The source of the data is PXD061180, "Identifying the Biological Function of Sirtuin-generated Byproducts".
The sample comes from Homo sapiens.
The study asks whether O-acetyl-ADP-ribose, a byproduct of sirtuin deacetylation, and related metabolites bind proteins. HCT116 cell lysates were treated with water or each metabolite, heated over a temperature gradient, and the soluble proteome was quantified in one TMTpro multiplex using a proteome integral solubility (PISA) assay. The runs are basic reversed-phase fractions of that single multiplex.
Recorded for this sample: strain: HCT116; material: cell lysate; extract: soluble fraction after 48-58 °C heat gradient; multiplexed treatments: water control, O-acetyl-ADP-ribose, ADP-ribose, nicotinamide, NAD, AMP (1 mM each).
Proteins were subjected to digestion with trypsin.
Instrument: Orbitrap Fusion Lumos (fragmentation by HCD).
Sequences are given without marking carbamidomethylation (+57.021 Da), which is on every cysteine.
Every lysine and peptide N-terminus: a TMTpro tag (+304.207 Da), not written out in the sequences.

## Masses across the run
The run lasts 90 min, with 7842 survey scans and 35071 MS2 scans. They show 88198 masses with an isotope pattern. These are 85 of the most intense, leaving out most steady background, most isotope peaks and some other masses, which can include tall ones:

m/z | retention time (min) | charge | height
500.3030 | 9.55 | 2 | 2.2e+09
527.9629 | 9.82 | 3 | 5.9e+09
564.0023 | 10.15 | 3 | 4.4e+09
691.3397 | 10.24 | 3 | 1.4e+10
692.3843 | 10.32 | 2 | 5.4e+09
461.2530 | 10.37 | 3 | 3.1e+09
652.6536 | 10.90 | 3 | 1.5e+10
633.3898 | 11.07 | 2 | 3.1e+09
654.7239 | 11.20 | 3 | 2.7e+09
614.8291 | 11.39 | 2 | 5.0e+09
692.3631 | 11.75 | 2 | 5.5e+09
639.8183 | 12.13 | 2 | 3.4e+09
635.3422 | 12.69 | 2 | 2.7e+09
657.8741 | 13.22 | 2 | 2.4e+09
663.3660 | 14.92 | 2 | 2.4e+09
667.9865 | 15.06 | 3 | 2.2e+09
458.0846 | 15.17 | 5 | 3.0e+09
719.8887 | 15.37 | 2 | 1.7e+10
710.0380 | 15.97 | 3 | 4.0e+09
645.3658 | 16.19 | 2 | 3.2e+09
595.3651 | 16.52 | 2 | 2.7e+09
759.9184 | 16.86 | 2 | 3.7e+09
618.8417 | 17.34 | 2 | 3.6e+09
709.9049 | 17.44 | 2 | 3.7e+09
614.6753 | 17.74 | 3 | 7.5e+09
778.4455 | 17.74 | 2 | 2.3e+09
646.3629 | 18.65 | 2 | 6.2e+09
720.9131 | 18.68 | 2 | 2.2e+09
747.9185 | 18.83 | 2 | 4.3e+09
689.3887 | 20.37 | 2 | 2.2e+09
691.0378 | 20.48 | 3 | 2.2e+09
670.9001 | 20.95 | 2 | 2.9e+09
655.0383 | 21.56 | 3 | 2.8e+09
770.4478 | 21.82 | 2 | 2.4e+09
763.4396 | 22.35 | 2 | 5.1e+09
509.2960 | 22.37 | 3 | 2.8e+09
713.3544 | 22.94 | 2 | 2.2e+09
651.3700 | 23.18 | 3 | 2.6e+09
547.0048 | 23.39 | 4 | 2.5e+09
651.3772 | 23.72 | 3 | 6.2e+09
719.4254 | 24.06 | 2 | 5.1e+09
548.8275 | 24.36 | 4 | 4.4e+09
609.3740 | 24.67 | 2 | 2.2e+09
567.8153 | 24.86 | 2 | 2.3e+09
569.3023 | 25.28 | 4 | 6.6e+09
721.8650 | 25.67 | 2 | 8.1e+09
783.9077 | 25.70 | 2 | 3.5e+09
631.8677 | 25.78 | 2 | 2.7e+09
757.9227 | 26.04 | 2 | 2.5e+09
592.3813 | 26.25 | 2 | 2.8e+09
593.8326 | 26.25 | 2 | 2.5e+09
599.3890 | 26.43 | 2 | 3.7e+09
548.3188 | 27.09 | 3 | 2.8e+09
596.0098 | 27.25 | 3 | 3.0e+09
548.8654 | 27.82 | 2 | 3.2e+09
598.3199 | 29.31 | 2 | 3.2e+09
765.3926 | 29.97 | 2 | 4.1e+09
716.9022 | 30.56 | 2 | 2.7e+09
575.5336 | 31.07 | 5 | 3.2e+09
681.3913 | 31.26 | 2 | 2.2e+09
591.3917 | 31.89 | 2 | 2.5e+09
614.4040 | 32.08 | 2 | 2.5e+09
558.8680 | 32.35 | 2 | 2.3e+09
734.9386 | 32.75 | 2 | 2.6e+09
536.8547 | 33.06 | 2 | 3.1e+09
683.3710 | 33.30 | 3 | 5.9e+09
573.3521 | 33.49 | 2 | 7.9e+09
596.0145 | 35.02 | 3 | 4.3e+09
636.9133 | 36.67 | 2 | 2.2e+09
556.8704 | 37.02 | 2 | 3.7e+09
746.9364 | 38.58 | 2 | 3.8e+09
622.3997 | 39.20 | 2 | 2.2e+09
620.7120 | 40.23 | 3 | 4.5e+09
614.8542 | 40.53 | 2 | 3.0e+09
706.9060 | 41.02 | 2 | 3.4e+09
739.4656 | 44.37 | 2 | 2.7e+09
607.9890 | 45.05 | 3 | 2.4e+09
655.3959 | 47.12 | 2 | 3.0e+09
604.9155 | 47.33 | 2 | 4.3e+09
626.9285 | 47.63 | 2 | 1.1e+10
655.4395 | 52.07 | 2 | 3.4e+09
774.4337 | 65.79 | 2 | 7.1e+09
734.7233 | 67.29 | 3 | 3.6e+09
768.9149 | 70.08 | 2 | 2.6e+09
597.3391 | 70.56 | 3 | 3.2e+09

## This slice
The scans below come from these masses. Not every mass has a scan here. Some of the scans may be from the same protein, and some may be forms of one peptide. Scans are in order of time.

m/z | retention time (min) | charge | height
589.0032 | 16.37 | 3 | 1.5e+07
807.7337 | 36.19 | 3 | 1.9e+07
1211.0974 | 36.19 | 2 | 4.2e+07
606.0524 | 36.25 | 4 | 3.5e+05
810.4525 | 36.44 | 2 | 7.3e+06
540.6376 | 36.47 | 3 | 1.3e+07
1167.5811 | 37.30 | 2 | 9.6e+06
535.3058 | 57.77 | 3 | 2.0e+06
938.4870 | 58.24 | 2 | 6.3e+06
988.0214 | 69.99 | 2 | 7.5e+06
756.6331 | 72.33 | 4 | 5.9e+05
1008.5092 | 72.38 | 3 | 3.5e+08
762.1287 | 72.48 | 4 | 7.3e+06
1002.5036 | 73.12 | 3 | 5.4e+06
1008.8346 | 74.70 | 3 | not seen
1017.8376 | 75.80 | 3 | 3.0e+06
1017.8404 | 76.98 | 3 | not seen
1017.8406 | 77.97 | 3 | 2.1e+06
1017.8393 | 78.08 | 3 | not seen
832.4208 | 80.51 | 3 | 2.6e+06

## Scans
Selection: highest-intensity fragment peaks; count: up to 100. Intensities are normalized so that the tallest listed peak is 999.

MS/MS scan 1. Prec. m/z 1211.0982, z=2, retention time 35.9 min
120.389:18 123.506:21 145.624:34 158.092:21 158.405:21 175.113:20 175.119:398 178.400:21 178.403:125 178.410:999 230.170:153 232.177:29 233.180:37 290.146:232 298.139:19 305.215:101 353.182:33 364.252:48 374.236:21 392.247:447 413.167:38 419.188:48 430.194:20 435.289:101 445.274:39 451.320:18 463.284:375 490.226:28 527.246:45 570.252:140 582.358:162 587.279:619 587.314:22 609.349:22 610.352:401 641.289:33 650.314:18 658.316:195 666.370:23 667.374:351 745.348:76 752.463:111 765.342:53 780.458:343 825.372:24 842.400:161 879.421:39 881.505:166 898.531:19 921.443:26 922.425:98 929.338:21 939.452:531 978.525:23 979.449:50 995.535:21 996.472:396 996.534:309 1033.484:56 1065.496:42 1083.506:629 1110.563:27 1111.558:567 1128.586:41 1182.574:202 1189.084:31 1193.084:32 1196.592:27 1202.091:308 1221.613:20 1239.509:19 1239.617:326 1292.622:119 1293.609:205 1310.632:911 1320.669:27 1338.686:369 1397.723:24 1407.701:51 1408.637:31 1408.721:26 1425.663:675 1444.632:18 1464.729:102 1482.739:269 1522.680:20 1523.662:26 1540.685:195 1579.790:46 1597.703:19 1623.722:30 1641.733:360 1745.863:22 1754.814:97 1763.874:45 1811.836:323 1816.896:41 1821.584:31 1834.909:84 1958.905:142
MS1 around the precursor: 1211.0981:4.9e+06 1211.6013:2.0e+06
Interpreted peaks:
175.119 → y1 +R
290.146 → y2 +D
419.188 → y3 +E
490.226 → y4 +A
587.279 → y5 +P
658.316 → y6 +A
745.348 → y7 +S
842.400 → y8 +P
939.452 → y9 +P
996.472 → y10 +G
1083.506 → y11 +S
1182.574 → y12 +V
1310.632 → y13 +Q
1425.663 → y14 +D
1540.685 → y15 +D
1641.733 → y16 +T
1754.814 → y17 +L
1811.836 → y18 +G
1958.905 → y19 +F
392.247 → b1 +S
463.284 → b2 +A
610.352 → b3 +F
667.374 → b4 +G
780.458 → b5 +L
881.505 → b6 +T
996.534 → b7 +D
1111.558 → b8 +D
1239.617 → b9 +Q
1338.686 → b10 +V
1482.739 → b12 +SG
1579.790 → b13 +P
1763.874 → b15 +PS
1834.909 → b16 +A
158.092 → y1-NH3
570.252 → y5-NH3
641.289 → y6-NH3
825.372 → y8-NH3
921.443 → y9-H2O
922.425 → y9-NH3
979.449 → y10-NH3
1065.496 → y11-H2O
1292.622 → y13-H2O
1293.609 → y13-NH3
1408.637 → y14-NH3
1522.680 → y15-H2O
1523.662 → y15-NH3
1623.722 → y16-H2O
445.274 → b2-H2O
978.525 → b7-H2O
1221.613 → b9-H2O
1320.669 → b10-H2O
1407.701 → b11-H2O
1464.729 → b12-H2O
1745.863 → b15-H2O
1816.896 → b16-H2O
364.252 → a1
435.289 → a2
582.358 → a3
752.463 → a5
1202.091 → prec-H2O^2
298.139 → internal PAE
353.182 → internal PPSA
413.167 → internal PAED
430.194 → internal DQVS
305.215 → intact tag
Peptide: SAFGLTDDQVSGPPSAPAEDR
Conf.: 99%

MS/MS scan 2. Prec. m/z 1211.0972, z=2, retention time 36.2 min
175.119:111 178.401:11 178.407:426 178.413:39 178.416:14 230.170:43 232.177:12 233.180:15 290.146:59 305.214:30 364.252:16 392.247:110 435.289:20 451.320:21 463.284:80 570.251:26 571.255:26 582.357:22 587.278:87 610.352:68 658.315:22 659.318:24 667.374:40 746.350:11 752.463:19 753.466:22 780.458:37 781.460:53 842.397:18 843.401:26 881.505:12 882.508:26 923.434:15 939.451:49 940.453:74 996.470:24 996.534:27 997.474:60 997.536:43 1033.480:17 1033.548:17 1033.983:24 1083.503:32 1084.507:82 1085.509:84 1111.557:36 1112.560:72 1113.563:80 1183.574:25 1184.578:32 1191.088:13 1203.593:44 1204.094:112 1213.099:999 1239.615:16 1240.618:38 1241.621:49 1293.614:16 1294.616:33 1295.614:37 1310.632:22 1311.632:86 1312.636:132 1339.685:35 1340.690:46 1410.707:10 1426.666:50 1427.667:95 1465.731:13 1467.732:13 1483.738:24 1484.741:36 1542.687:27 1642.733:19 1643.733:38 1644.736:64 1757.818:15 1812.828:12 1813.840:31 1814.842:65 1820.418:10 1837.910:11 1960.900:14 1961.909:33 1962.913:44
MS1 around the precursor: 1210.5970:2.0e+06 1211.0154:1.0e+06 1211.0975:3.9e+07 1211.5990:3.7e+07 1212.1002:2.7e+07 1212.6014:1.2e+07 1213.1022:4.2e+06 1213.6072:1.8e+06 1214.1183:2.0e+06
Same precursor as scan 1 and at about the same time. The peaks in common include scan 1's y2, y5, y6, y8, y9, y10, y11 and y13.
Interpreted peaks:
175.119 → y1 +R
290.146 → y2 +D
587.278 → y5 +PAE
658.315 → y6 +A
842.397 → y8 +PS
939.451 → y9 +P
996.470 → y10 +G
1083.503 → y11 +S
1310.632 → y13 +QV
392.247 → b1 +S
463.284 → b2 +A
610.352 → b3 +F
667.374 → b4 +G
780.458 → b5 +L
881.505 → b6 +T
996.534 → b7 +D
1111.557 → b8 +D
1239.615 → b9 +Q
570.251 → y5-NH3
1293.614 → y13-NH3
364.252 → a1
435.289 → a2
582.357 → a3
752.463 → a5
305.214 → intact tag
Peptide: SAFGLTDDQVSGPPSAPAEDR
Conf.: 99%

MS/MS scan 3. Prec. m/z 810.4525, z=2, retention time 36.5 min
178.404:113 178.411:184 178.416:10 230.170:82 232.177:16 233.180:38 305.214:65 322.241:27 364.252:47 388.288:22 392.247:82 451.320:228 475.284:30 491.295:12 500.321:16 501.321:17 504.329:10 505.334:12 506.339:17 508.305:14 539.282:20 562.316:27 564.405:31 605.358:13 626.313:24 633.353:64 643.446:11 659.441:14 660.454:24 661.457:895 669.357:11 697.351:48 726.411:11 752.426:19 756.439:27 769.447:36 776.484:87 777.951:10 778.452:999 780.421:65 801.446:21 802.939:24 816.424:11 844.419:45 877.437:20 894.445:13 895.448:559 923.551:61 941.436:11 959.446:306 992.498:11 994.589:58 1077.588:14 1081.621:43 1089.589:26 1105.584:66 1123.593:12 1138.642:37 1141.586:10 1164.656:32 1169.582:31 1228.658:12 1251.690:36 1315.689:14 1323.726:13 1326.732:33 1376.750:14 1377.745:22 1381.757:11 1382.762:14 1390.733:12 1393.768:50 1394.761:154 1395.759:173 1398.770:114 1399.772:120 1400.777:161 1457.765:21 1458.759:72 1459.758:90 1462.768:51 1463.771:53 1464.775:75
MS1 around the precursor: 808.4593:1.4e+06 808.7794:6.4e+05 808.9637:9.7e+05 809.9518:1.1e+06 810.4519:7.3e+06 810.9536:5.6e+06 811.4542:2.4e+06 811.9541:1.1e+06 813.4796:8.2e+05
Interpreted peaks:
451.320 → y1 +K
564.405 → y2 +L
661.457 → y3 +P
776.484 → y4 +D
923.551 → y5 +F
994.589 → y6 +A
1081.621 → y7 +S
1228.658 → y8 +M[Oxidation]
392.247 → b1 +S
539.282 → b2 +M[Oxidation]
626.313 → b3 +S
697.351 → b4 +A
844.419 → b5 +F
959.446 → b6 +D
1169.582 → b8 +PL
643.446 → y3-H2O
1164.656 → y8-CH4SO
475.284 → b2-CH4SO
562.316 → b3-CH4SO
633.353 → b4-CH4SO
780.421 → b5-CH4SO
895.448 → b6-CH4SO
941.436 → b6-H2O
992.498 → b7-CH4SO
1105.584 → b8-CH4SO
364.252 → a1
669.357 → a4
816.424 → a5
1141.586 → a8
778.452 → prec-CH4SO^2
801.446 → prec-H2O^2
305.214 → intact tag
Peptide: SM[Oxidation]SAFDPLK
Conf.: 99%

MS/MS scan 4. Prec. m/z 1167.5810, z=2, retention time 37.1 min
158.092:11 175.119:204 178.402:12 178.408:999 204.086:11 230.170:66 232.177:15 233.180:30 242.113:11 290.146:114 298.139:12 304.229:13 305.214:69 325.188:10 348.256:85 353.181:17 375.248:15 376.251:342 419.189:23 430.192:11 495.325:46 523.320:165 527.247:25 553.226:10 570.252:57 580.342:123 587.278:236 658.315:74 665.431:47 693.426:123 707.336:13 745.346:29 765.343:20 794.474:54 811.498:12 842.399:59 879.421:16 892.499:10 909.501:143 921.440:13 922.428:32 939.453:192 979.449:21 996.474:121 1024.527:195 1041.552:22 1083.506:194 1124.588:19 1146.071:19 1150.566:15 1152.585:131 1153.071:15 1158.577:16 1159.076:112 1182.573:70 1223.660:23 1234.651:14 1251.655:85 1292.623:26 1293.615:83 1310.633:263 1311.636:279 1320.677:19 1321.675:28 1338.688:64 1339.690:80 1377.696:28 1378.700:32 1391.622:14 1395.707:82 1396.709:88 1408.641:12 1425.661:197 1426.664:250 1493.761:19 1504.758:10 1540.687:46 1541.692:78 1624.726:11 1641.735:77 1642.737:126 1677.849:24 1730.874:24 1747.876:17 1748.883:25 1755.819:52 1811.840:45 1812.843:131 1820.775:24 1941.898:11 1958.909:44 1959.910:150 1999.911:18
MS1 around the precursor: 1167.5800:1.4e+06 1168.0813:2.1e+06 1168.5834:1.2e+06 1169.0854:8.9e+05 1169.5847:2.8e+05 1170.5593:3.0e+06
Relative to scan 2, this peptide measures about 87.03 Da lighter. Shared peaks include scan 2's y2, y5, y6, y8, y9, y10, y11 and y13. Shifted by that mass: that scan's b2 to 376.251 (b1 here), b3 to 523.320 (b2 here), b4 to 580.342 (b3 here), b5 to 693.426 (b4 here), b6 to 794.474 (b5 here).
Interpreted peaks:
175.119 → y1 +R
290.146 → y2 +D
419.189 → y3 +E
587.278 → y5 +PA
658.315 → y6 +A
745.346 → y7 +S
842.399 → y8 +P
939.453 → y9 +P
996.474 → y10 +G
1083.506 → y11 +S
1182.573 → y12 +V
1310.633 → y13 +Q
1425.661 → y14 +D
1540.687 → y15 +D
1641.735 → y16 +T
1811.840 → y18 +GL
1958.909 → y19 +F
376.251 → b1 +A
523.320 → b2 +F
580.342 → b3 +G
693.426 → b4 +L
794.474 → b5 +T
909.501 → b6 +D
1024.527 → b7 +D
1152.585 → b8 +Q
1251.655 → b9 +V
1338.688 → b10 +S
1395.707 → b11 +G
1747.876 → b15
158.092 → y1-NH3
570.252 → y5-NH3
921.440 → y9-H2O
922.428 → y9-NH3
979.449 → y10-NH3
1292.623 → y13-H2O
1293.615 → y13-NH3
1408.641 → y14-NH3
1941.898 → y19-NH3
1320.677 → b10-H2O
1377.696 → b11-H2O
348.256 → a1
495.325 → a2
665.431 → a4
1124.588 → a8
1223.660 → a9
1158.577 → prec-H2O^2
1159.076 → prec-NH3^2
242.113 → internal SGP
298.139 → internal PAE
353.181 → internal PPSA
430.192 → internal DQVS
305.214 → intact tag
1311.636 → y13 13C
1321.675 → b10-H2O 13C
1339.690 → b10 13C
1378.700 → b11-H2O 13C
1396.709 → b11 13C
1426.664 → y14 13C
1541.692 → y15 13C
1642.737 → y16 13C
1748.883 → b15 13C
Peptide: AFGLTDDQVSGPPSAPAEDR
Conf.: 99%

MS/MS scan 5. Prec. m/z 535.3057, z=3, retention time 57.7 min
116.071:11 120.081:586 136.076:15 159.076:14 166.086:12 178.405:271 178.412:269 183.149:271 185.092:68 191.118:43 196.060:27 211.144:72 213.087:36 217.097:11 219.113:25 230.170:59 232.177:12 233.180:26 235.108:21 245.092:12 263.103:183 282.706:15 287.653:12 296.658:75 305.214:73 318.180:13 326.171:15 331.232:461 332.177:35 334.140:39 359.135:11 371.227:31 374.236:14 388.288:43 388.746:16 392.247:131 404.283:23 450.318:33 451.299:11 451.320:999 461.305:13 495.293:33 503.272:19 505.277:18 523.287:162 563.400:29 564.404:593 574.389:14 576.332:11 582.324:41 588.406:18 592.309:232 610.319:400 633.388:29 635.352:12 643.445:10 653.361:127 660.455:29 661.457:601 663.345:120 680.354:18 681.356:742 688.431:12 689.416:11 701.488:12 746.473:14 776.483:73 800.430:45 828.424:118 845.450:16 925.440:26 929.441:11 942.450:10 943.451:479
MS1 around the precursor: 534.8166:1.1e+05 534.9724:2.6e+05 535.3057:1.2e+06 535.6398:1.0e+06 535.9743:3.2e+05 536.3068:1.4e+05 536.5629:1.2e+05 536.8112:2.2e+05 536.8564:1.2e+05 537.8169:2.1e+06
Relative to scan 3, this peptide measures about 16.00 Da lighter. The peaks in common include that scan's b1, y1, y2, y3 and y4. Shifted by that mass: that scan's b2 to 523.287, b3 to 610.319, b4 to 681.356, b5 to 828.424, b6 to 943.451.
Interpreted peaks:
451.320 → y1 +K
564.404 → y2 +L
282.706 → y2^2
661.457 → y3 +P
331.232 → y3^2
776.483 → y4 +D
388.746 → y4^2
392.247 → b1 +S
523.287 → b2 +M
610.319 → b3 +S
681.356 → b4 +A
828.424 → b5 +F
943.451 → b6 +D
643.445 → y3-H2O
505.277 → b2-H2O
592.309 → b3-H2O
663.345 → b4-H2O
925.440 → b6-H2O
495.293 → a2
582.324 → a3
653.361 → a4
800.430 → a5
159.076 → internal SA
183.149 → internal PL-CO
185.092 → internal DP-CO
191.118 → internal AF-CO
211.144 → internal PL
213.087 → internal DP
219.113 → internal AF
235.108 → internal FD-CO
263.103 → internal FD
326.171 → internal DPL
334.140 → internal AFD
120.081 → immonium F
305.214 → intact tag
Peptide: SMSAFDPLK
Conf.: 99%

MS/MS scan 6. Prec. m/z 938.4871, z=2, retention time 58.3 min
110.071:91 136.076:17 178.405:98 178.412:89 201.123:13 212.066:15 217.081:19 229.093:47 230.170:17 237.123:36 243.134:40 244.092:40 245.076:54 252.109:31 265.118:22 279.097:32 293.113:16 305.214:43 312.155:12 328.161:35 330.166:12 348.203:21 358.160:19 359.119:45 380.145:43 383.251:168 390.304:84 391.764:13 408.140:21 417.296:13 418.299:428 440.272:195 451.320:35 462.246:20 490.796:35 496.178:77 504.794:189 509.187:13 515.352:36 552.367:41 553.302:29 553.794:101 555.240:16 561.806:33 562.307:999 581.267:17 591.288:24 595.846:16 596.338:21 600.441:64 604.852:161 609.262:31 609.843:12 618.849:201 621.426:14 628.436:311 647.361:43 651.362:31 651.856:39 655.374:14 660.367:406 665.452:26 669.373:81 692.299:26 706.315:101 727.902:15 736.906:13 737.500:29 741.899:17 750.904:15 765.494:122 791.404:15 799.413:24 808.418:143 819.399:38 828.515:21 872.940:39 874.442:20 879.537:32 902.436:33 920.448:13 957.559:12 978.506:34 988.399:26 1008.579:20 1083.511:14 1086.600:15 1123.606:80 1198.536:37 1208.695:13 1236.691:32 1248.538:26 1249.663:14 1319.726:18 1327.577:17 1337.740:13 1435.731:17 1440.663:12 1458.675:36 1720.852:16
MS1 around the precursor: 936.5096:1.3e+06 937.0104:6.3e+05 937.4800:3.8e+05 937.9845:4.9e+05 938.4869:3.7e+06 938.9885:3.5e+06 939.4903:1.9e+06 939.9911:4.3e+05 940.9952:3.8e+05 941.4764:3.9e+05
Interpreted peaks:
1248.538 → y10
1458.675 → y12 +PI
418.299 → b1 +I
515.352 → b2 +P
628.436 → b3 +I
765.494 → b4 +H
879.537 → b5 +N
1008.579 → b6 +E
504.794 → b6^2
1123.606 → b7 +D
562.307 → b7^2
1236.691 → b8 +I
618.849 → b8^2
1337.740 → b9 +T
669.373 → b9^2
750.904 → b10^2 +Y
808.418 → b11^2 +D
872.940 → b12^2 +E
243.134 → y2-H2O
358.160 → y3-H2O
1440.663 → y12-H2O
553.302 → b7-H2O^2
553.794 → b7-NH3^2
609.843 → b8-H2O^2
1319.726 → b9-H2O
660.367 → b9-H2O^2
741.899 → b10-H2O^2
799.413 → b11-H2O^2
390.304 → a1
600.441 → a3
737.500 → a4
1208.695 → a8
217.081 → internal ED-CO
237.123 → internal TY-CO
244.092 → internal NE
245.076 → internal ED
252.109 → internal HN
265.118 → internal TY
279.097 → internal YD
312.155 → internal DIT-H2O
330.166 → internal DIT
348.203 → internal PIH
359.119 → internal NED
380.145 → internal TYD
408.140 → internal YDE
462.246 → internal PIHN
496.178 → internal HNED
509.187 → internal TYDE
591.288 → internal PIHNE
706.315 → internal PIHNED
110.071 → immonium H
136.076 → immonium Y
305.214 → intact tag
Peptide: IPIHNEDITYDEL
Conf.: 99%

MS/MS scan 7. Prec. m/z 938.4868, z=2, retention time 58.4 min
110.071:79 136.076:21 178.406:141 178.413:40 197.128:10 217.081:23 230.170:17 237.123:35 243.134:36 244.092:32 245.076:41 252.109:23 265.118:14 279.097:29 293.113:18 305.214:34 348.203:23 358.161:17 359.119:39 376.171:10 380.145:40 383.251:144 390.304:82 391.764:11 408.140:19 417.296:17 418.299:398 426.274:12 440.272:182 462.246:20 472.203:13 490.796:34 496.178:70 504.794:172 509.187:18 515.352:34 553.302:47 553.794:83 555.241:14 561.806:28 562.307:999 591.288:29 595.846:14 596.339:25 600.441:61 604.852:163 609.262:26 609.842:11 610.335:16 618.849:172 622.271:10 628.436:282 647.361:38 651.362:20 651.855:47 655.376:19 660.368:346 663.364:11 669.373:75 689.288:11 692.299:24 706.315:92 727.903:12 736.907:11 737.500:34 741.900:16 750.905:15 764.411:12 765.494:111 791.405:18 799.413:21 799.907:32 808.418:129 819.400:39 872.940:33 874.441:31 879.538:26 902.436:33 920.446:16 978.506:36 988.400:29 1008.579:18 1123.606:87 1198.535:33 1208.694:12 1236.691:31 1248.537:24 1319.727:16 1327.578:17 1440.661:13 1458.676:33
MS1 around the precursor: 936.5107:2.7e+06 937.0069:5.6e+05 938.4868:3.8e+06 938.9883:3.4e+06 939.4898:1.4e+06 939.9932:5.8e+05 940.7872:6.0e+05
Same precursor as scan 6 and at about the same time. The peaks in common include that scan's b8, b8^2, b9^2, b10^2, b11^2, b12^2, y10 and y12.
Interpreted peaks:
376.171 → y3 +DEL
1248.537 → y10
1458.676 → y12 +PI
418.299 → b1 +I
515.352 → b2 +P
628.436 → b3 +I
765.494 → b4 +H
879.538 → b5 +N
1008.579 → b6 +E
504.794 → b6^2
1123.606 → b7 +D
562.307 → b7^2
1236.691 → b8 +I
618.849 → b8^2
669.373 → b9^2 +T
750.905 → b10^2 +Y
808.418 → b11^2 +D
872.940 → b12^2 +E
243.134 → y2-H2O
358.161 → y3-H2O
622.271 → y5-H2O
1440.661 → y12-H2O
553.302 → b7-H2O^2
553.794 → b7-NH3^2
609.842 → b8-H2O^2
610.335 → b8-NH3^2
1319.727 → b9-H2O
660.368 → b9-H2O^2
741.900 → b10-H2O^2
799.413 → b11-H2O^2
799.907 → b11-NH3^2
390.304 → a1
600.441 → a3
737.500 → a4
1208.694 → a8
217.081 → internal ED-CO
237.123 → internal TY-CO
244.092 → internal NE
245.076 → internal ED
252.109 → internal HN
265.118 → internal TY
279.097 → internal YD
348.203 → internal PIH
359.119 → internal NED
380.145 → internal TYD
408.140 → internal YDE
462.246 → internal PIHN
472.203 → internal NEDI
496.178 → internal HNED
509.187 → internal TYDE
591.288 → internal PIHNE
706.315 → internal PIHNED
110.071 → immonium H
136.076 → immonium Y
305.214 → intact tag
Peptide: IPIHNEDITYDEL
Conf.: 99%

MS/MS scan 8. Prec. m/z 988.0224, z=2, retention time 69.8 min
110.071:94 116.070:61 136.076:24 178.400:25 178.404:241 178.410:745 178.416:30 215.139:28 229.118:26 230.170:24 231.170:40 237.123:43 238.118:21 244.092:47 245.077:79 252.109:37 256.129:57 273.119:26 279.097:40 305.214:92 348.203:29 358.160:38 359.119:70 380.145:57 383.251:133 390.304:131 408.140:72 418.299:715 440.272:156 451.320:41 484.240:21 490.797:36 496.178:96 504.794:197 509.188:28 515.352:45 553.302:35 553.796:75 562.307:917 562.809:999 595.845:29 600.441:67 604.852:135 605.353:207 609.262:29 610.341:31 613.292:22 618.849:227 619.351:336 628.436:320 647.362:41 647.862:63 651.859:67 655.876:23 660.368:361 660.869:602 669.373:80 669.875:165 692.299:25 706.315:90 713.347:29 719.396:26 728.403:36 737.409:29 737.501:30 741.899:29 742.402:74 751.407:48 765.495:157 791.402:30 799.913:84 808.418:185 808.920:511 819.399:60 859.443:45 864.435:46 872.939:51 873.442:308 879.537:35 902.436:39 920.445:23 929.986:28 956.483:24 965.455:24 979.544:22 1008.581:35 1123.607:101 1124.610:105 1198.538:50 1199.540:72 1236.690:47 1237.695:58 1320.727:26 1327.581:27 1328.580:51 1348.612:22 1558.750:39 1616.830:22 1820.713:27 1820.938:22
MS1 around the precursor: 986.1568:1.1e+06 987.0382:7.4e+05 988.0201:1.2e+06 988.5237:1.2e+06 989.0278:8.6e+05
Against scan 6, this peptide measures about 99.07 Da heavier. Shared peaks include that scan's b6, b7, b7^2, b8, b8^2, b9^2, b11^2 and b12^2.
Interpreted peaks:
231.170 → y2 +LV
418.299 → b1 +I
515.352 → b2 +P
628.436 → b3 +I
765.495 → b4 +H
879.537 → b5 +N
1008.581 → b6 +E
1123.607 → b7 +D
562.307 → b7^2
1236.690 → b8 +I
618.849 → b8^2
669.373 → b9^2 +T
808.418 → b11^2 +YD
872.939 → b12^2 +E
553.302 → b7-H2O^2
553.796 → b7-NH3^2
610.341 → b8-NH3^2
660.368 → b9-H2O^2
741.899 → b10-H2O^2
799.913 → b11-NH3^2
390.304 → a1
600.441 → a3
737.501 → a4
215.139 → internal IT
229.118 → internal DI
244.092 → internal NE
245.077 → internal ED
252.109 → internal HN
279.097 → internal YD
348.203 → internal PIH
358.160 → internal EDI
359.119 → internal NED
380.145 → internal TYD
408.140 → internal YDE
496.178 → internal HNED
509.188 → internal TYDE
706.315 → internal PIHNED
110.071 → immonium H
136.076 → immonium Y
305.214 → intact tag
562.809 → b7^2 13C
619.351 → b8^2 13C
1124.610 → b7 13C
1237.695 → b8 13C
Peptide: IPIHNEDITYDELV
Conf.: 99%

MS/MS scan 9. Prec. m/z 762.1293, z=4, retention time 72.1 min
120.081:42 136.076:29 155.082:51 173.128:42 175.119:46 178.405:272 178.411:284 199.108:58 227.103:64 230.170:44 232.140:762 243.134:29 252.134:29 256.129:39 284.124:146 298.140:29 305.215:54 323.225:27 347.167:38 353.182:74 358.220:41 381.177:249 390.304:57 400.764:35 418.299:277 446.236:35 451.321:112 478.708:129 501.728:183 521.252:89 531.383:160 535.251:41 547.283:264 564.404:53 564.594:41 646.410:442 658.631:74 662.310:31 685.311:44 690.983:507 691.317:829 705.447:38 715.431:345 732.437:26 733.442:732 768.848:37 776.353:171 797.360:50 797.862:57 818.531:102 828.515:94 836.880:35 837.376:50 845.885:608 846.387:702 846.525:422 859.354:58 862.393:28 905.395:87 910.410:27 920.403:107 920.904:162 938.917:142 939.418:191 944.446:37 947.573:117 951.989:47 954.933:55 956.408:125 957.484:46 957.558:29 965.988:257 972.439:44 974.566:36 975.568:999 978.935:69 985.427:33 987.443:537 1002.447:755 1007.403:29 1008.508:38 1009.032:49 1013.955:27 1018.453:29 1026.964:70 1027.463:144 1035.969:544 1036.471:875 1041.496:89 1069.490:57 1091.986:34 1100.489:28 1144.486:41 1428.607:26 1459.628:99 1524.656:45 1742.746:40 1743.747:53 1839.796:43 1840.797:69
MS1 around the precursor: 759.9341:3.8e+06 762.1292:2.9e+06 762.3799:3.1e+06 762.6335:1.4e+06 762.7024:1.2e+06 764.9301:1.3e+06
Interpreted peaks: no ion series assigned
Peptide: no confident match

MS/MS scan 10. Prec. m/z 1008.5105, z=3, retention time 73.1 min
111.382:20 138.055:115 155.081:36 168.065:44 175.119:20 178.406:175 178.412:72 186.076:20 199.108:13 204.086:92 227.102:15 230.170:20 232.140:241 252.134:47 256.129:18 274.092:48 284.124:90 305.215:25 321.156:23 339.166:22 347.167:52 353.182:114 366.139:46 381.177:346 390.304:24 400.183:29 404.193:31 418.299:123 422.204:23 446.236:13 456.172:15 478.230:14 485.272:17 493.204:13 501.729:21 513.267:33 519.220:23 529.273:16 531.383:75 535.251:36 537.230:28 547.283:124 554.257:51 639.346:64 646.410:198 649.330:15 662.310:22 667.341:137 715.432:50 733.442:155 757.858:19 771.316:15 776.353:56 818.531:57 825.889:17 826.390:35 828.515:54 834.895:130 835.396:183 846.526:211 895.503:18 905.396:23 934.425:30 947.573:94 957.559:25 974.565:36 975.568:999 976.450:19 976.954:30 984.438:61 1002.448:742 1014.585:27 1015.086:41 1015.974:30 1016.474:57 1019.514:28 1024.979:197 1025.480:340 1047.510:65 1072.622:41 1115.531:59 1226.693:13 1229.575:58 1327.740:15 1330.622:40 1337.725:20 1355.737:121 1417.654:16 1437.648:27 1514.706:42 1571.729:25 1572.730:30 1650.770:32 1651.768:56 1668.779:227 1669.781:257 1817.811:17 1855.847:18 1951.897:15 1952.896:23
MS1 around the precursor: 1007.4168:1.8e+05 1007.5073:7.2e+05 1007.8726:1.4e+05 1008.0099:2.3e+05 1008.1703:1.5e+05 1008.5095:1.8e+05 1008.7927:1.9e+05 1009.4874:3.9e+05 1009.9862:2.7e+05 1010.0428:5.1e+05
Interpreted peaks:
175.119 → y1 +R
232.140 → y2 +G
347.167 → y3 +D
446.236 → y4 +V
547.283 → y5 +T
662.310 → y6 +D
776.353 → y7 +N
905.396 → y8 +E
1002.448 → y9 +P
501.729 → y9^2
1115.531 → y10 +I
1229.575 → y11 +N
1330.622 → y12 +T
1417.654 → y13 +S
1514.706 → y14 +P
757.858 → y14^2
1571.729 → y15 +G
1668.779 → y16 +P
834.895 → y16^2
1951.897 → y19 +PGE
976.450 → y19^2
1024.979 → y20^2 +P
418.299 → b1 +L
531.383 → b2 +L
646.410 → b3 +D
733.442 → b4 +S
846.526 → b5 +L
975.568 → b6 +E
1072.622 → b7 +P
1226.693 → b9 +PG
1355.737 → b10 +E
529.273 → y5-H2O
984.438 → y9-H2O
1650.770 → y16-H2O
1651.768 → y16-NH3
825.889 → y16-H2O^2
1015.974 → y20-H2O^2
1016.474 → y20-NH3^2
715.432 → b4-H2O
828.515 → b5-H2O
957.559 → b6-H2O
1337.725 → b10-H2O
390.304 → a1
818.531 → a5
947.573 → a6
1327.740 → a10
155.081 → internal PG
199.108 → internal EP-CO
227.102 → internal EP
252.134 → internal PPG
284.124 → internal PGE
339.166 → internal PGPS
381.177 → internal EPPG
400.183 → internal PSTN
456.172 → internal PEND
478.230 → internal PPGEP
513.267 → internal PSTNI
535.251 → internal PPGEPG
554.257 → internal PGPSTN
305.215 → intact tag
835.396 → y16^2 13C
976.954 → y19^2 13C
1025.480 → y20^2 13C
1572.730 → y15 13C
1669.781 → y16 13C
1952.896 → y19 13C
Peptide: LLDSLEPPGEPGPSTNIPENDTVDGR
Conf.: 99%

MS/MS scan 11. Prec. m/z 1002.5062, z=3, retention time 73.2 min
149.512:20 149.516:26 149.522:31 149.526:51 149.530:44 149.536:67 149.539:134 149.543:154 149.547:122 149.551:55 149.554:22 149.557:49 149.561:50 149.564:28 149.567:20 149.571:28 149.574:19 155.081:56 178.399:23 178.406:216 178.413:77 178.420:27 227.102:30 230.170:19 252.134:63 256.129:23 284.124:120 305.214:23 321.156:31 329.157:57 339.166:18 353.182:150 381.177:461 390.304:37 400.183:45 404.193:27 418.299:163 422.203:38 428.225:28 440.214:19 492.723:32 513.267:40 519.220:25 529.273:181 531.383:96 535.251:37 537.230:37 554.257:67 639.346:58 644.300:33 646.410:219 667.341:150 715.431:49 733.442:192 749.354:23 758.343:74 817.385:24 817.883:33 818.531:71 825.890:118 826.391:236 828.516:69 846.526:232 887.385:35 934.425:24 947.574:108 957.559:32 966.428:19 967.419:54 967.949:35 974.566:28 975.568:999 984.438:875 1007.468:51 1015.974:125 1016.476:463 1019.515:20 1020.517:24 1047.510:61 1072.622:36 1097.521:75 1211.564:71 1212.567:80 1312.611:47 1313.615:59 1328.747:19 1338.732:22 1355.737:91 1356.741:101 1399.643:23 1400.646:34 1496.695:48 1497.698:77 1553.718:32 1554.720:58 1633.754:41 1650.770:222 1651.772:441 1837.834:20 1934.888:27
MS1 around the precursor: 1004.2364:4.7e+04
Relative to scan 10, the neutral mass is about 18.01 Da lighter. Recurring here: that scan's b1, b2, b3, b4, b5, b6, b7 and b10. Moved by the same mass: scan 10's y3 to 329.157, y4 to 428.225, y5 to 529.273, y6 to 644.300, y7 to 758.343.
Interpreted peaks:
329.157 → y3 +D[Dehydrated]GR
428.225 → y4 +V
529.273 → y5 +T
644.300 → y6 +D
758.343 → y7 +N
887.385 → y8 +E
984.438 → y9 +P
492.723 → y9^2
1097.521 → y10 +I
1211.564 → y11 +N
1312.611 → y12 +T
1399.643 → y13 +S
1496.695 → y14 +P
1553.718 → y15 +G
1650.770 → y16 +P
825.890 → y16^2
1015.974 → y20^2
418.299 → b1 +L
531.383 → b2 +L
646.410 → b3 +D
733.442 → b4 +S
846.526 → b5 +L
975.568 → b6 +E
1072.622 → b7 +P
1355.737 → b10 +PGE
966.428 → y9-H2O
967.419 → y9-NH3
1633.754 → y16-NH3
1007.468 → y20-NH3^2
715.431 → b4-H2O
828.516 → b5-H2O
957.559 → b6-H2O
390.304 → a1
818.531 → a5
947.574 → a6
155.081 → internal PG
227.102 → internal EP
252.134 → internal PPG
284.124 → internal PGE
339.166 → internal PGPS
381.177 → internal EPPG
400.183 → internal PSTN
440.214 → internal PGPST
513.267 → internal PSTNI
535.251 → internal PPGEPG
554.257 → internal PGPSTN
305.214 → intact tag
1212.567 → y11 13C
1313.615 → y12 13C
1356.741 → b10 13C
1400.646 → y13 13C
1497.698 → y14 13C
1554.720 → y15 13C
Peptide: LLDSLEPPGEPGPSTNIPENDTVD[Dehydrated]GR
Conf.: 85%
Next best: something unlisted [15%]

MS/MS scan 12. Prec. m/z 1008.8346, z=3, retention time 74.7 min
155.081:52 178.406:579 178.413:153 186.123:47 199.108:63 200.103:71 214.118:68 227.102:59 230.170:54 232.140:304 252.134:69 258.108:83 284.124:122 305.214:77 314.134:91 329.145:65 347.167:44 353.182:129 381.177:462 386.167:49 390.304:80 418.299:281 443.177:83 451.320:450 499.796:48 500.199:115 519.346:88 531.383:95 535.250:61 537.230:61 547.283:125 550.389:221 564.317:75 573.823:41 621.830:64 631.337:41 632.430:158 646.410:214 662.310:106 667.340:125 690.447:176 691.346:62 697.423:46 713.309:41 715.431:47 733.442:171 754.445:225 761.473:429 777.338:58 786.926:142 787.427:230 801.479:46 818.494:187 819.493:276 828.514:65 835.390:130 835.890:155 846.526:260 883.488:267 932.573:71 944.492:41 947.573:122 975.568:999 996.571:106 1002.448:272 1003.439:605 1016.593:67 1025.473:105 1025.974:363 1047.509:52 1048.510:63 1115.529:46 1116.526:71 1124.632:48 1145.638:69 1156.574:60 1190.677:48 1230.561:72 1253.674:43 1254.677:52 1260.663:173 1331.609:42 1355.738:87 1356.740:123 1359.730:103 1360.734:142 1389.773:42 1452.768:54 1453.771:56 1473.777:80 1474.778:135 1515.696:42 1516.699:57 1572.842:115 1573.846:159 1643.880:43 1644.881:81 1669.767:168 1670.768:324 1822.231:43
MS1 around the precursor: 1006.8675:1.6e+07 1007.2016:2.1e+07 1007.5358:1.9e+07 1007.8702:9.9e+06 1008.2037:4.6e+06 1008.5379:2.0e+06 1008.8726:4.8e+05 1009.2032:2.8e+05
Compared with scan 10, the neutral mass is about 0.97 Da heavier. Recurring here: that scan's b4, b5, b6, b10, y2, y3, y5 and y6. Shifted by that mass: that scan's y7 to 777.338, y9 to 1003.439, y10 to 1116.526, y11 to 1230.561, y12 to 1331.609.
Interpreted peaks:
232.140 → y2 +GR
347.167 → y3 +D
547.283 → y5 +TV
662.310 → y6 +D
777.338 → y7 +N[Deamidated]
1003.439 → y9 +PE
1116.526 → y10 +I
1230.561 → y11 +N
1331.609 → y12 +T
1515.696 → y14 +PS
1669.767 → y16 +PG
835.390 → y16^2
1025.473 → y20^2
418.299 → b1 +L
531.383 → b2 +L
646.410 → b3 +D
733.442 → b4 +S
846.526 → b5 +L
975.568 → b6 +E
1355.738 → b10
715.431 → b4-H2O
828.514 → b5-H2O
390.304 → a1
947.573 → a6
252.134 → internal PPG
284.124 → internal PGE
381.177 → internal EPPG
535.250 → internal PPGEPG
305.214 → intact tag
835.890 → y16^2 13C
1356.740 → b10 13C
1516.699 → y14 13C
1670.768 → y16 13C
Peptide: LLDSLEPPGEPGPSTNIPEN[Deamidated]DTVDGR
Conf.: 95%

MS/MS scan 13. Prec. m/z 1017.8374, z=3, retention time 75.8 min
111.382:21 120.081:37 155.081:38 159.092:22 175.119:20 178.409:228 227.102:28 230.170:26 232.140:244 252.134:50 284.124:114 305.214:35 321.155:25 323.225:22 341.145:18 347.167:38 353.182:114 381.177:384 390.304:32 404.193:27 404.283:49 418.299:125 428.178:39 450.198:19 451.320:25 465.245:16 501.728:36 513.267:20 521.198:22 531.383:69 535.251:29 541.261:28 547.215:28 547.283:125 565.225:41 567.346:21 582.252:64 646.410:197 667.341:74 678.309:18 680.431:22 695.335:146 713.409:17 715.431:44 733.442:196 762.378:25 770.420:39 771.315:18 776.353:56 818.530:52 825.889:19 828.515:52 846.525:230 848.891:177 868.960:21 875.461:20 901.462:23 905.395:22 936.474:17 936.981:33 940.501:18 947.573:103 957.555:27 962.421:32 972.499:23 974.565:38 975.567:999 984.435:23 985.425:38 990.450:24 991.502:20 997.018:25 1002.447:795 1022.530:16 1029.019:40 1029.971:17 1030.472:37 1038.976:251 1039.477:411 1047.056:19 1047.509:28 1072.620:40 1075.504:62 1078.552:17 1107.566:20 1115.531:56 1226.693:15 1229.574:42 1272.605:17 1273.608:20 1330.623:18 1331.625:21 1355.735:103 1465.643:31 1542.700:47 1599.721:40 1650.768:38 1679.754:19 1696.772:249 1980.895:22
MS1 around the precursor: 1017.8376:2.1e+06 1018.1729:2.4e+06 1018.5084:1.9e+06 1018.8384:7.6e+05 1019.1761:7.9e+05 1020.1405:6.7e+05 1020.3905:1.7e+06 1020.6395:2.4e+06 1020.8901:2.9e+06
Compared with scan 10, this peptide measures about 27.98 Da heavier. Recurring here: that scan's y5, y7, y8, y9, y9^2, y10, y11 and y12. Shifted by that mass, divided by the ion's charge: scan 10's y14 to 1542.700, y15 to 1599.721, y16 to 1696.772, y16^2 to 848.891, y19^2 to 990.450.
Interpreted peaks:
175.119 → y1 +R
232.140 → y2 +G
347.167 → y3 +D
547.283 → y5 +TV
776.353 → y7 +ND
905.395 → y8 +E
1002.447 → y9 +P
501.728 → y9^2
1115.531 → y10 +I
1229.574 → y11 +N
1330.623 → y12 +T
1542.700 → y14 +PS[Formyl]
1599.721 → y15 +G
1696.772 → y16 +P
848.891 → y16^2
990.450 → y19^2 +PGE
1038.976 → y20^2 +P
418.299 → b1 +L
531.383 → b2 +L
646.410 → b3 +D
733.442 → b4 +S
846.525 → b5 +L
975.567 → b6 +E
1072.620 → b7 +P
1226.693 → b9 +PG
1355.735 → b10 +E
984.435 → y9-H2O
985.425 → y9-NH3
1679.754 → y16-NH3
1029.971 → y20-H2O^2
1030.472 → y20-NH3^2
715.431 → b4-H2O
828.515 → b5-H2O
957.555 → b6-H2O
390.304 → a1
818.530 → a5
947.573 → a6
155.081 → internal PG
227.102 → internal EP
252.134 → internal PPG
284.124 → internal PGE
341.145 → internal PEN
381.177 → internal EPPG
428.178 → internal PS[Formyl]TN
535.251 → internal PPGEPG
541.261 → internal PS[Formyl]TNI
582.252 → internal PGPS[Formyl]TN
305.214 → intact tag
1039.477 → y20^2 13C
1331.625 → y12 13C
Peptide: LLDSLEPPGEPGPS[Formyl]TNIPENDTVDGR
Conf.: 85%
Next best: something unlisted [15%]

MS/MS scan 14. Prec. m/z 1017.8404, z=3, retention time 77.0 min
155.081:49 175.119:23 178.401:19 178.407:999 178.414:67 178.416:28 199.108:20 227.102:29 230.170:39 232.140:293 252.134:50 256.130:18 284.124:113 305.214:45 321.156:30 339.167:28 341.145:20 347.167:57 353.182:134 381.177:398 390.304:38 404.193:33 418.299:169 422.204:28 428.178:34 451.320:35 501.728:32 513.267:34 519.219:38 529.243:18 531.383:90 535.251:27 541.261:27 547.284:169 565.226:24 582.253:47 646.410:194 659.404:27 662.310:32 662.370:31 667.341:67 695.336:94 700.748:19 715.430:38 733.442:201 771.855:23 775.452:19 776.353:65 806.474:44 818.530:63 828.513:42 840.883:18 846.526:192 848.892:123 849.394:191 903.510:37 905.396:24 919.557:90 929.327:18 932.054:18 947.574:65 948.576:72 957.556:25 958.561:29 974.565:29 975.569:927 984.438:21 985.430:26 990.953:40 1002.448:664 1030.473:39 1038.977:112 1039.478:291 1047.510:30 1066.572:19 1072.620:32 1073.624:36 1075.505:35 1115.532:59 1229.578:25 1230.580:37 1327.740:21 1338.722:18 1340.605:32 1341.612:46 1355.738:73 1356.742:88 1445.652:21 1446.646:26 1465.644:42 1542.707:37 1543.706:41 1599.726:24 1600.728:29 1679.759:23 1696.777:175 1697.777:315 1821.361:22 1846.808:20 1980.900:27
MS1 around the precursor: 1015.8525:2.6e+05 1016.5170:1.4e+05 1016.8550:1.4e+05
The same precursor as scan 13. A modification may sit on another residue here, which would move the fragments between the two sites. The peaks in common include scan 13's y9^2, y10, y11, y14, y15, y16, y16^2 and y20^2.
Interpreted peaks:
175.119 → y1 +R
232.140 → y2 +G
347.167 → y3 +D
547.284 → y5 +TV
662.310 → y6 +D
776.353 → y7 +N
905.396 → y8 +E
1002.448 → y9 +P
501.728 → y9^2
1115.532 → y10 +I
1229.578 → y11 +N
1445.652 → y13 +ST[Formyl]
1542.707 → y14 +P
771.855 → y14^2
1599.726 → y15 +G
1696.777 → y16 +P
848.892 → y16^2
1038.977 → y20^2
418.299 → b1 +L
531.383 → b2 +L
646.410 → b3 +D
733.442 → b4 +S
846.526 → b5 +L
975.569 → b6 +E
1072.620 → b7 +P
1355.738 → b10 +PGE
984.438 → y9-H2O
985.430 → y9-NH3
1340.605 → y12-H2O
1679.759 → y16-NH3
1030.473 → y20-NH3^2
715.430 → b4-H2O
828.513 → b5-H2O
957.556 → b6-H2O
390.304 → a1
818.530 → a5
947.574 → a6
1327.740 → a10
155.081 → internal PG
199.108 → internal EP-CO
227.102 → internal EP
252.134 → internal PPG
284.124 → internal PGE
339.167 → internal PGPS
341.145 → internal PEN
381.177 → internal EPPG
428.178 → internal PST[Formyl]N
535.251 → internal PPGEPG
541.261 → internal PST[Formyl]NI
582.253 → internal PGPST[Formyl]N
305.214 → intact tag
849.394 → y16^2 13C
948.576 → a6 13C
958.561 → b6-H2O 13C
1073.624 → b7 13C
1230.580 → y11 13C
1341.612 → y12-H2O 13C
1356.742 → b10 13C
1446.646 → y13 13C
1543.706 → y14 13C
1600.728 → y15 13C
1697.777 → y16 13C
Peptide: LLDSLEPPGEPGPST[Formyl]NIPENDTVDGR
Conf.: 70%
Next best: LLDSLEPPGEPGPS[Formyl]TNIPENDTVDGR [20%]
The fragments leave the site open.

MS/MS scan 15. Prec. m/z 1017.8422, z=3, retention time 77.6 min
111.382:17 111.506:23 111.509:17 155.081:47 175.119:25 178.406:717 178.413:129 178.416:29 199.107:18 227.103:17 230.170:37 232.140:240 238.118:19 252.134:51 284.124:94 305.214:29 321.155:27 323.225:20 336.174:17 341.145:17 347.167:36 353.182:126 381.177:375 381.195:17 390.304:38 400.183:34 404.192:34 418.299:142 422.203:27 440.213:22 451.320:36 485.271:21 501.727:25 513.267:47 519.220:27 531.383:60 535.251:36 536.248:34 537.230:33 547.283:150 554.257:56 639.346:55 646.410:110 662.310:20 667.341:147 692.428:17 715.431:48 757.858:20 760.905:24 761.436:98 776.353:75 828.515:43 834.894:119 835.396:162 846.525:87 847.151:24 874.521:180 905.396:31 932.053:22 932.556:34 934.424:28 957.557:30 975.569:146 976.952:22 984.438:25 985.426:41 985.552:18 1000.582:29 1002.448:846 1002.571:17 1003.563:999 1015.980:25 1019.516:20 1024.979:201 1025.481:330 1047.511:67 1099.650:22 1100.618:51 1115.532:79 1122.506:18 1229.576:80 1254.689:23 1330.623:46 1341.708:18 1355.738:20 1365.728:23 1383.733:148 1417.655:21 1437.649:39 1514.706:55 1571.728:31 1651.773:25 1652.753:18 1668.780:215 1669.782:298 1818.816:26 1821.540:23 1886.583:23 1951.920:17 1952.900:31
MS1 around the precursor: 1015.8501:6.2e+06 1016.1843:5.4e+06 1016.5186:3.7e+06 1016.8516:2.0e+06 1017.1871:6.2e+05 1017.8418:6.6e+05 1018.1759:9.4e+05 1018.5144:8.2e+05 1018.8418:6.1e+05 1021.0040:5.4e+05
The same precursor as scan 13, but 2 min later. A modification may sit on another residue here, which would move the fragments between the two sites. The peaks in common include that scan's y5, y7, y8, y9, y9^2, y10, y11 and y12.
Interpreted peaks:
175.119 → y1 +R
232.140 → y2 +G
347.167 → y3 +D
547.283 → y5 +TV
662.310 → y6 +D
776.353 → y7 +N
905.396 → y8 +E
1002.448 → y9 +P
501.727 → y9^2
1115.532 → y10 +I
1229.576 → y11 +N
1330.623 → y12 +T
1417.655 → y13 +S
1514.706 → y14 +P
757.858 → y14^2
1571.728 → y15 +G
1668.780 → y16 +P
834.894 → y16^2
1024.979 → y20^2
418.299 → b1 +L
531.383 → b2 +L
646.410 → b3 +D
761.436 → b4 +S[Formyl]
874.521 → b5 +L
1003.563 → b6 +E
1100.618 → b7 +P
1254.689 → b9 +PG
1383.733 → b10 +E
984.438 → y9-H2O
985.426 → y9-NH3
1015.980 → y20-H2O^2
985.552 → b6-H2O
1365.728 → b10-H2O
390.304 → a1
846.525 → a5
975.569 → a6
1355.738 → a10
155.081 → internal PG
199.107 → internal EP-CO
227.103 → internal EP
252.134 → internal PPG
284.124 → internal PGE
341.145 → internal PEN
381.177 → internal EPPG
400.183 → internal PSTN
440.213 → internal PGPST
513.267 → internal PSTNI
535.251 → internal PPGEPG
554.257 → internal PGPSTN
305.214 → intact tag
835.396 → y16^2 13C
1025.481 → y20^2 13C
1669.782 → y16 13C
Peptide: LLDS[Formyl]LEPPGEPGPSTNIPENDTVDGR
Conf.: 80%
Next best: something unlisted [20%]

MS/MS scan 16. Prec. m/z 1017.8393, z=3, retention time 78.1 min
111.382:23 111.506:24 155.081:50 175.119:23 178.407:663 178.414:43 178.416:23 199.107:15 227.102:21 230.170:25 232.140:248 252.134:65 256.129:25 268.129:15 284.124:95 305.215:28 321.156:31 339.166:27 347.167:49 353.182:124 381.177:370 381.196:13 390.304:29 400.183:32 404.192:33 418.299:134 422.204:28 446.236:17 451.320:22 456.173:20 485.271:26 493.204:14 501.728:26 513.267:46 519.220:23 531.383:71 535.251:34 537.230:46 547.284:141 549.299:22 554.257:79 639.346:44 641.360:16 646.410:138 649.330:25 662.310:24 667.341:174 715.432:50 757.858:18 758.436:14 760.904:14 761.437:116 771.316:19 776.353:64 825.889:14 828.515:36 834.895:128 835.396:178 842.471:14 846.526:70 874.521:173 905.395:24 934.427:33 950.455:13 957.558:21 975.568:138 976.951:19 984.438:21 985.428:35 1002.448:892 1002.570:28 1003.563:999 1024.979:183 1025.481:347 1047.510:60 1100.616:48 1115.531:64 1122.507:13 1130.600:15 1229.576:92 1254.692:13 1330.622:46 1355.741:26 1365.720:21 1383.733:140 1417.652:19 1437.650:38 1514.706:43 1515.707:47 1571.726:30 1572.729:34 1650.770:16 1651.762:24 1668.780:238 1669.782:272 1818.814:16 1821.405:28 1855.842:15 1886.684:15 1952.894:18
The same precursor as scan 13, but 2 min later. A modification may sit on another residue here, which would move the fragments between the two sites. The peaks in common include that scan's y5, y7, y8, y9, y9^2, y10, y11 and y12.
Interpreted peaks:
175.119 → y1 +R
232.140 → y2 +G
347.167 → y3 +D
446.236 → y4 +V
547.284 → y5 +T
662.310 → y6 +D
776.353 → y7 +N
905.395 → y8 +E
1002.448 → y9 +P
501.728 → y9^2
1115.531 → y10 +I
1229.576 → y11 +N
1330.622 → y12 +T
1417.652 → y13 +S
1514.706 → y14 +P
757.858 → y14^2
1571.726 → y15 +G
1668.780 → y16 +P
834.895 → y16^2
1024.979 → y20^2
418.299 → b1 +L
531.383 → b2 +L
646.410 → b3 +D
761.437 → b4 +S[Formyl]
874.521 → b5 +L
1003.563 → b6 +E
1100.616 → b7 +P
1254.692 → b9 +PG
1383.733 → b10 +E
984.438 → y9-H2O
985.428 → y9-NH3
1650.770 → y16-H2O
1651.762 → y16-NH3
825.889 → y16-H2O^2
1365.720 → b10-H2O
390.304 → a1
846.526 → a5
975.568 → a6
1355.741 → a10
155.081 → internal PG
199.107 → internal EP-CO
227.102 → internal EP
252.134 → internal PPG
284.124 → internal PGE
339.166 → internal PGPS
381.177 → internal EPPG
400.183 → internal PSTN
456.173 → internal PEND
513.267 → internal PSTNI
535.251 → internal PPGEPG
554.257 → internal PGPSTN
305.215 → intact tag
835.396 → y16^2 13C
1025.481 → y20^2 13C
1515.707 → y14 13C
1572.729 → y15 13C
1669.782 → y16 13C
Peptide: LLDS[Formyl]LEPPGEPGPSTNIPENDTVDGR
Conf.: 80%
Next best: something unlisted [20%]

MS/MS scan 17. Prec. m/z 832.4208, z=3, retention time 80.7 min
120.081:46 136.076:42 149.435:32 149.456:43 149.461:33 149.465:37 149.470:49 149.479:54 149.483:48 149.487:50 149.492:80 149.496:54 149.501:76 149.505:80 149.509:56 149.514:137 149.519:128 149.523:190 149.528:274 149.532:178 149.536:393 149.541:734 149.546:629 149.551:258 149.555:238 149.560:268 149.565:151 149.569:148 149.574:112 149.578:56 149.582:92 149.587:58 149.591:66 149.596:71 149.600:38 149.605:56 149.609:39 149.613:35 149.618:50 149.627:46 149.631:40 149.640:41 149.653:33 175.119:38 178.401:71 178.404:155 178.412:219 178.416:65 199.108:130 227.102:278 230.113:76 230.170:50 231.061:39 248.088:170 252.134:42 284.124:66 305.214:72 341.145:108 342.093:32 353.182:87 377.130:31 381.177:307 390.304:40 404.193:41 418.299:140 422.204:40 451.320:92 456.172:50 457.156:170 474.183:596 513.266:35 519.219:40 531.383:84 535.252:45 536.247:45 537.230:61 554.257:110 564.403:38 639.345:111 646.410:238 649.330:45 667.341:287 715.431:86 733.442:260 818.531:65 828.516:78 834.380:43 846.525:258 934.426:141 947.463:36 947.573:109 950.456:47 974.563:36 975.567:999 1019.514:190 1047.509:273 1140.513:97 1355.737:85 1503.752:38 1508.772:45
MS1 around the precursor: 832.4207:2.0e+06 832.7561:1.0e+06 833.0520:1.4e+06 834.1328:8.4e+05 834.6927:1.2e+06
Compared with scan 10, this peptide measures about 528.27 Da lighter. Shared peaks include scan 10's b1, b2, b3, b4, b5, b6 and b10. Moved by the same mass: scan 10's y7 to 248.088 (y2 here), y8 to 377.130 (y3 here), y9 to 474.183 (y4 here), y16 to 1140.513 (y11 here).
Interpreted peaks:
248.088 → y2 +ND
377.130 → y3 +E
474.183 → y4 +P
1140.513 → y11
418.299 → b1 +L
531.383 → b2 +L
646.410 → b3 +D
733.442 → b4 +S
846.525 → b5 +L
975.567 → b6 +E
1355.737 → b10
231.061 → y2-NH3
456.172 → y4-H2O
457.156 → y4-NH3
715.431 → b4-H2O
828.516 → b5-H2O
390.304 → a1
818.531 → a5
947.573 → a6
252.134 → internal PPG
284.124 → internal PGE
341.145 → internal PEN
381.177 → internal EPPG
513.266 → internal PSTNI
535.252 → internal PPGEPG
554.257 → internal PGPSTN
305.214 → intact tag
Peptide: LLDSLEPPGEPGPSTNIPEND
Conf.: 99%

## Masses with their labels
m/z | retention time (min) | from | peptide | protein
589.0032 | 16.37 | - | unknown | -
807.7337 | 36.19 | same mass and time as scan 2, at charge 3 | SAFGLTDDQVSGPPSAPAEDR | TFG
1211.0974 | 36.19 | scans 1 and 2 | SAFGLTDDQVSGPPSAPAEDR | TFG
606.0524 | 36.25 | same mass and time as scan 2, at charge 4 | SAFGLTDDQVSGPPSAPAEDR | TFG
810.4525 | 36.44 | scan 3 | SM[Oxidation]SAFDPLK | TFG
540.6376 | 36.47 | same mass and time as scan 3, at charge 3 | SM[Oxidation]SAFDPLK | TFG
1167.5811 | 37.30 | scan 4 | AFGLTDDQVSGPPSAPAEDR | TFG
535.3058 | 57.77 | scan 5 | SMSAFDPLK | TFG
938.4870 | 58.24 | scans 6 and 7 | IPIHNEDITYDEL | TFG
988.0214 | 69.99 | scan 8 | IPIHNEDITYDELV | TFG
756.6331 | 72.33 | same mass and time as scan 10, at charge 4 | LLDSLEPPGEPGPSTNIPENDTVDGR | TFG
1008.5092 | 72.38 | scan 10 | LLDSLEPPGEPGPSTNIPENDTVDGR | TFG
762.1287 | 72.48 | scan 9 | unknown | -
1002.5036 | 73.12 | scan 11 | LLDSLEPPGEPGPSTNIPENDTVD[Dehydrated]GR | TFG
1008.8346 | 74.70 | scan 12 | LLDSLEPPGEPGPSTNIPEN[Deamidated]DTVDGR | TFG
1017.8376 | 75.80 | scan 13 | LLDSLEPPGEPGPS[Formyl]TNIPENDTVDGR | TFG
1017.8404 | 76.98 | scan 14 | LLDSLEPPGEPGPST[Formyl]NIPENDTVDGR (site uncertain) | TFG
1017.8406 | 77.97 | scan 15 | LLDS[Formyl]LEPPGEPGPSTNIPENDTVDGR (uncertain) | TFG, if the peptide is right
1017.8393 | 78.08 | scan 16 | LLDS[Formyl]LEPPGEPGPSTNIPENDTVDGR (uncertain) | TFG, if the peptide is right
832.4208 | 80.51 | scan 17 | LLDSLEPPGEPGPSTNIPEND | TFG

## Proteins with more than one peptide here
- Scans 1, 2, 3, 4, 5, 6, 7, 8, 10, 11, 12, 13, 14 and 17: 7 peptides of Protein TFG (TFG, Q92734). These scans cover residues 24-37, 119-144, 164-172 and 183-203 of its 400 residues. Scans 15 and 16 may belong here too.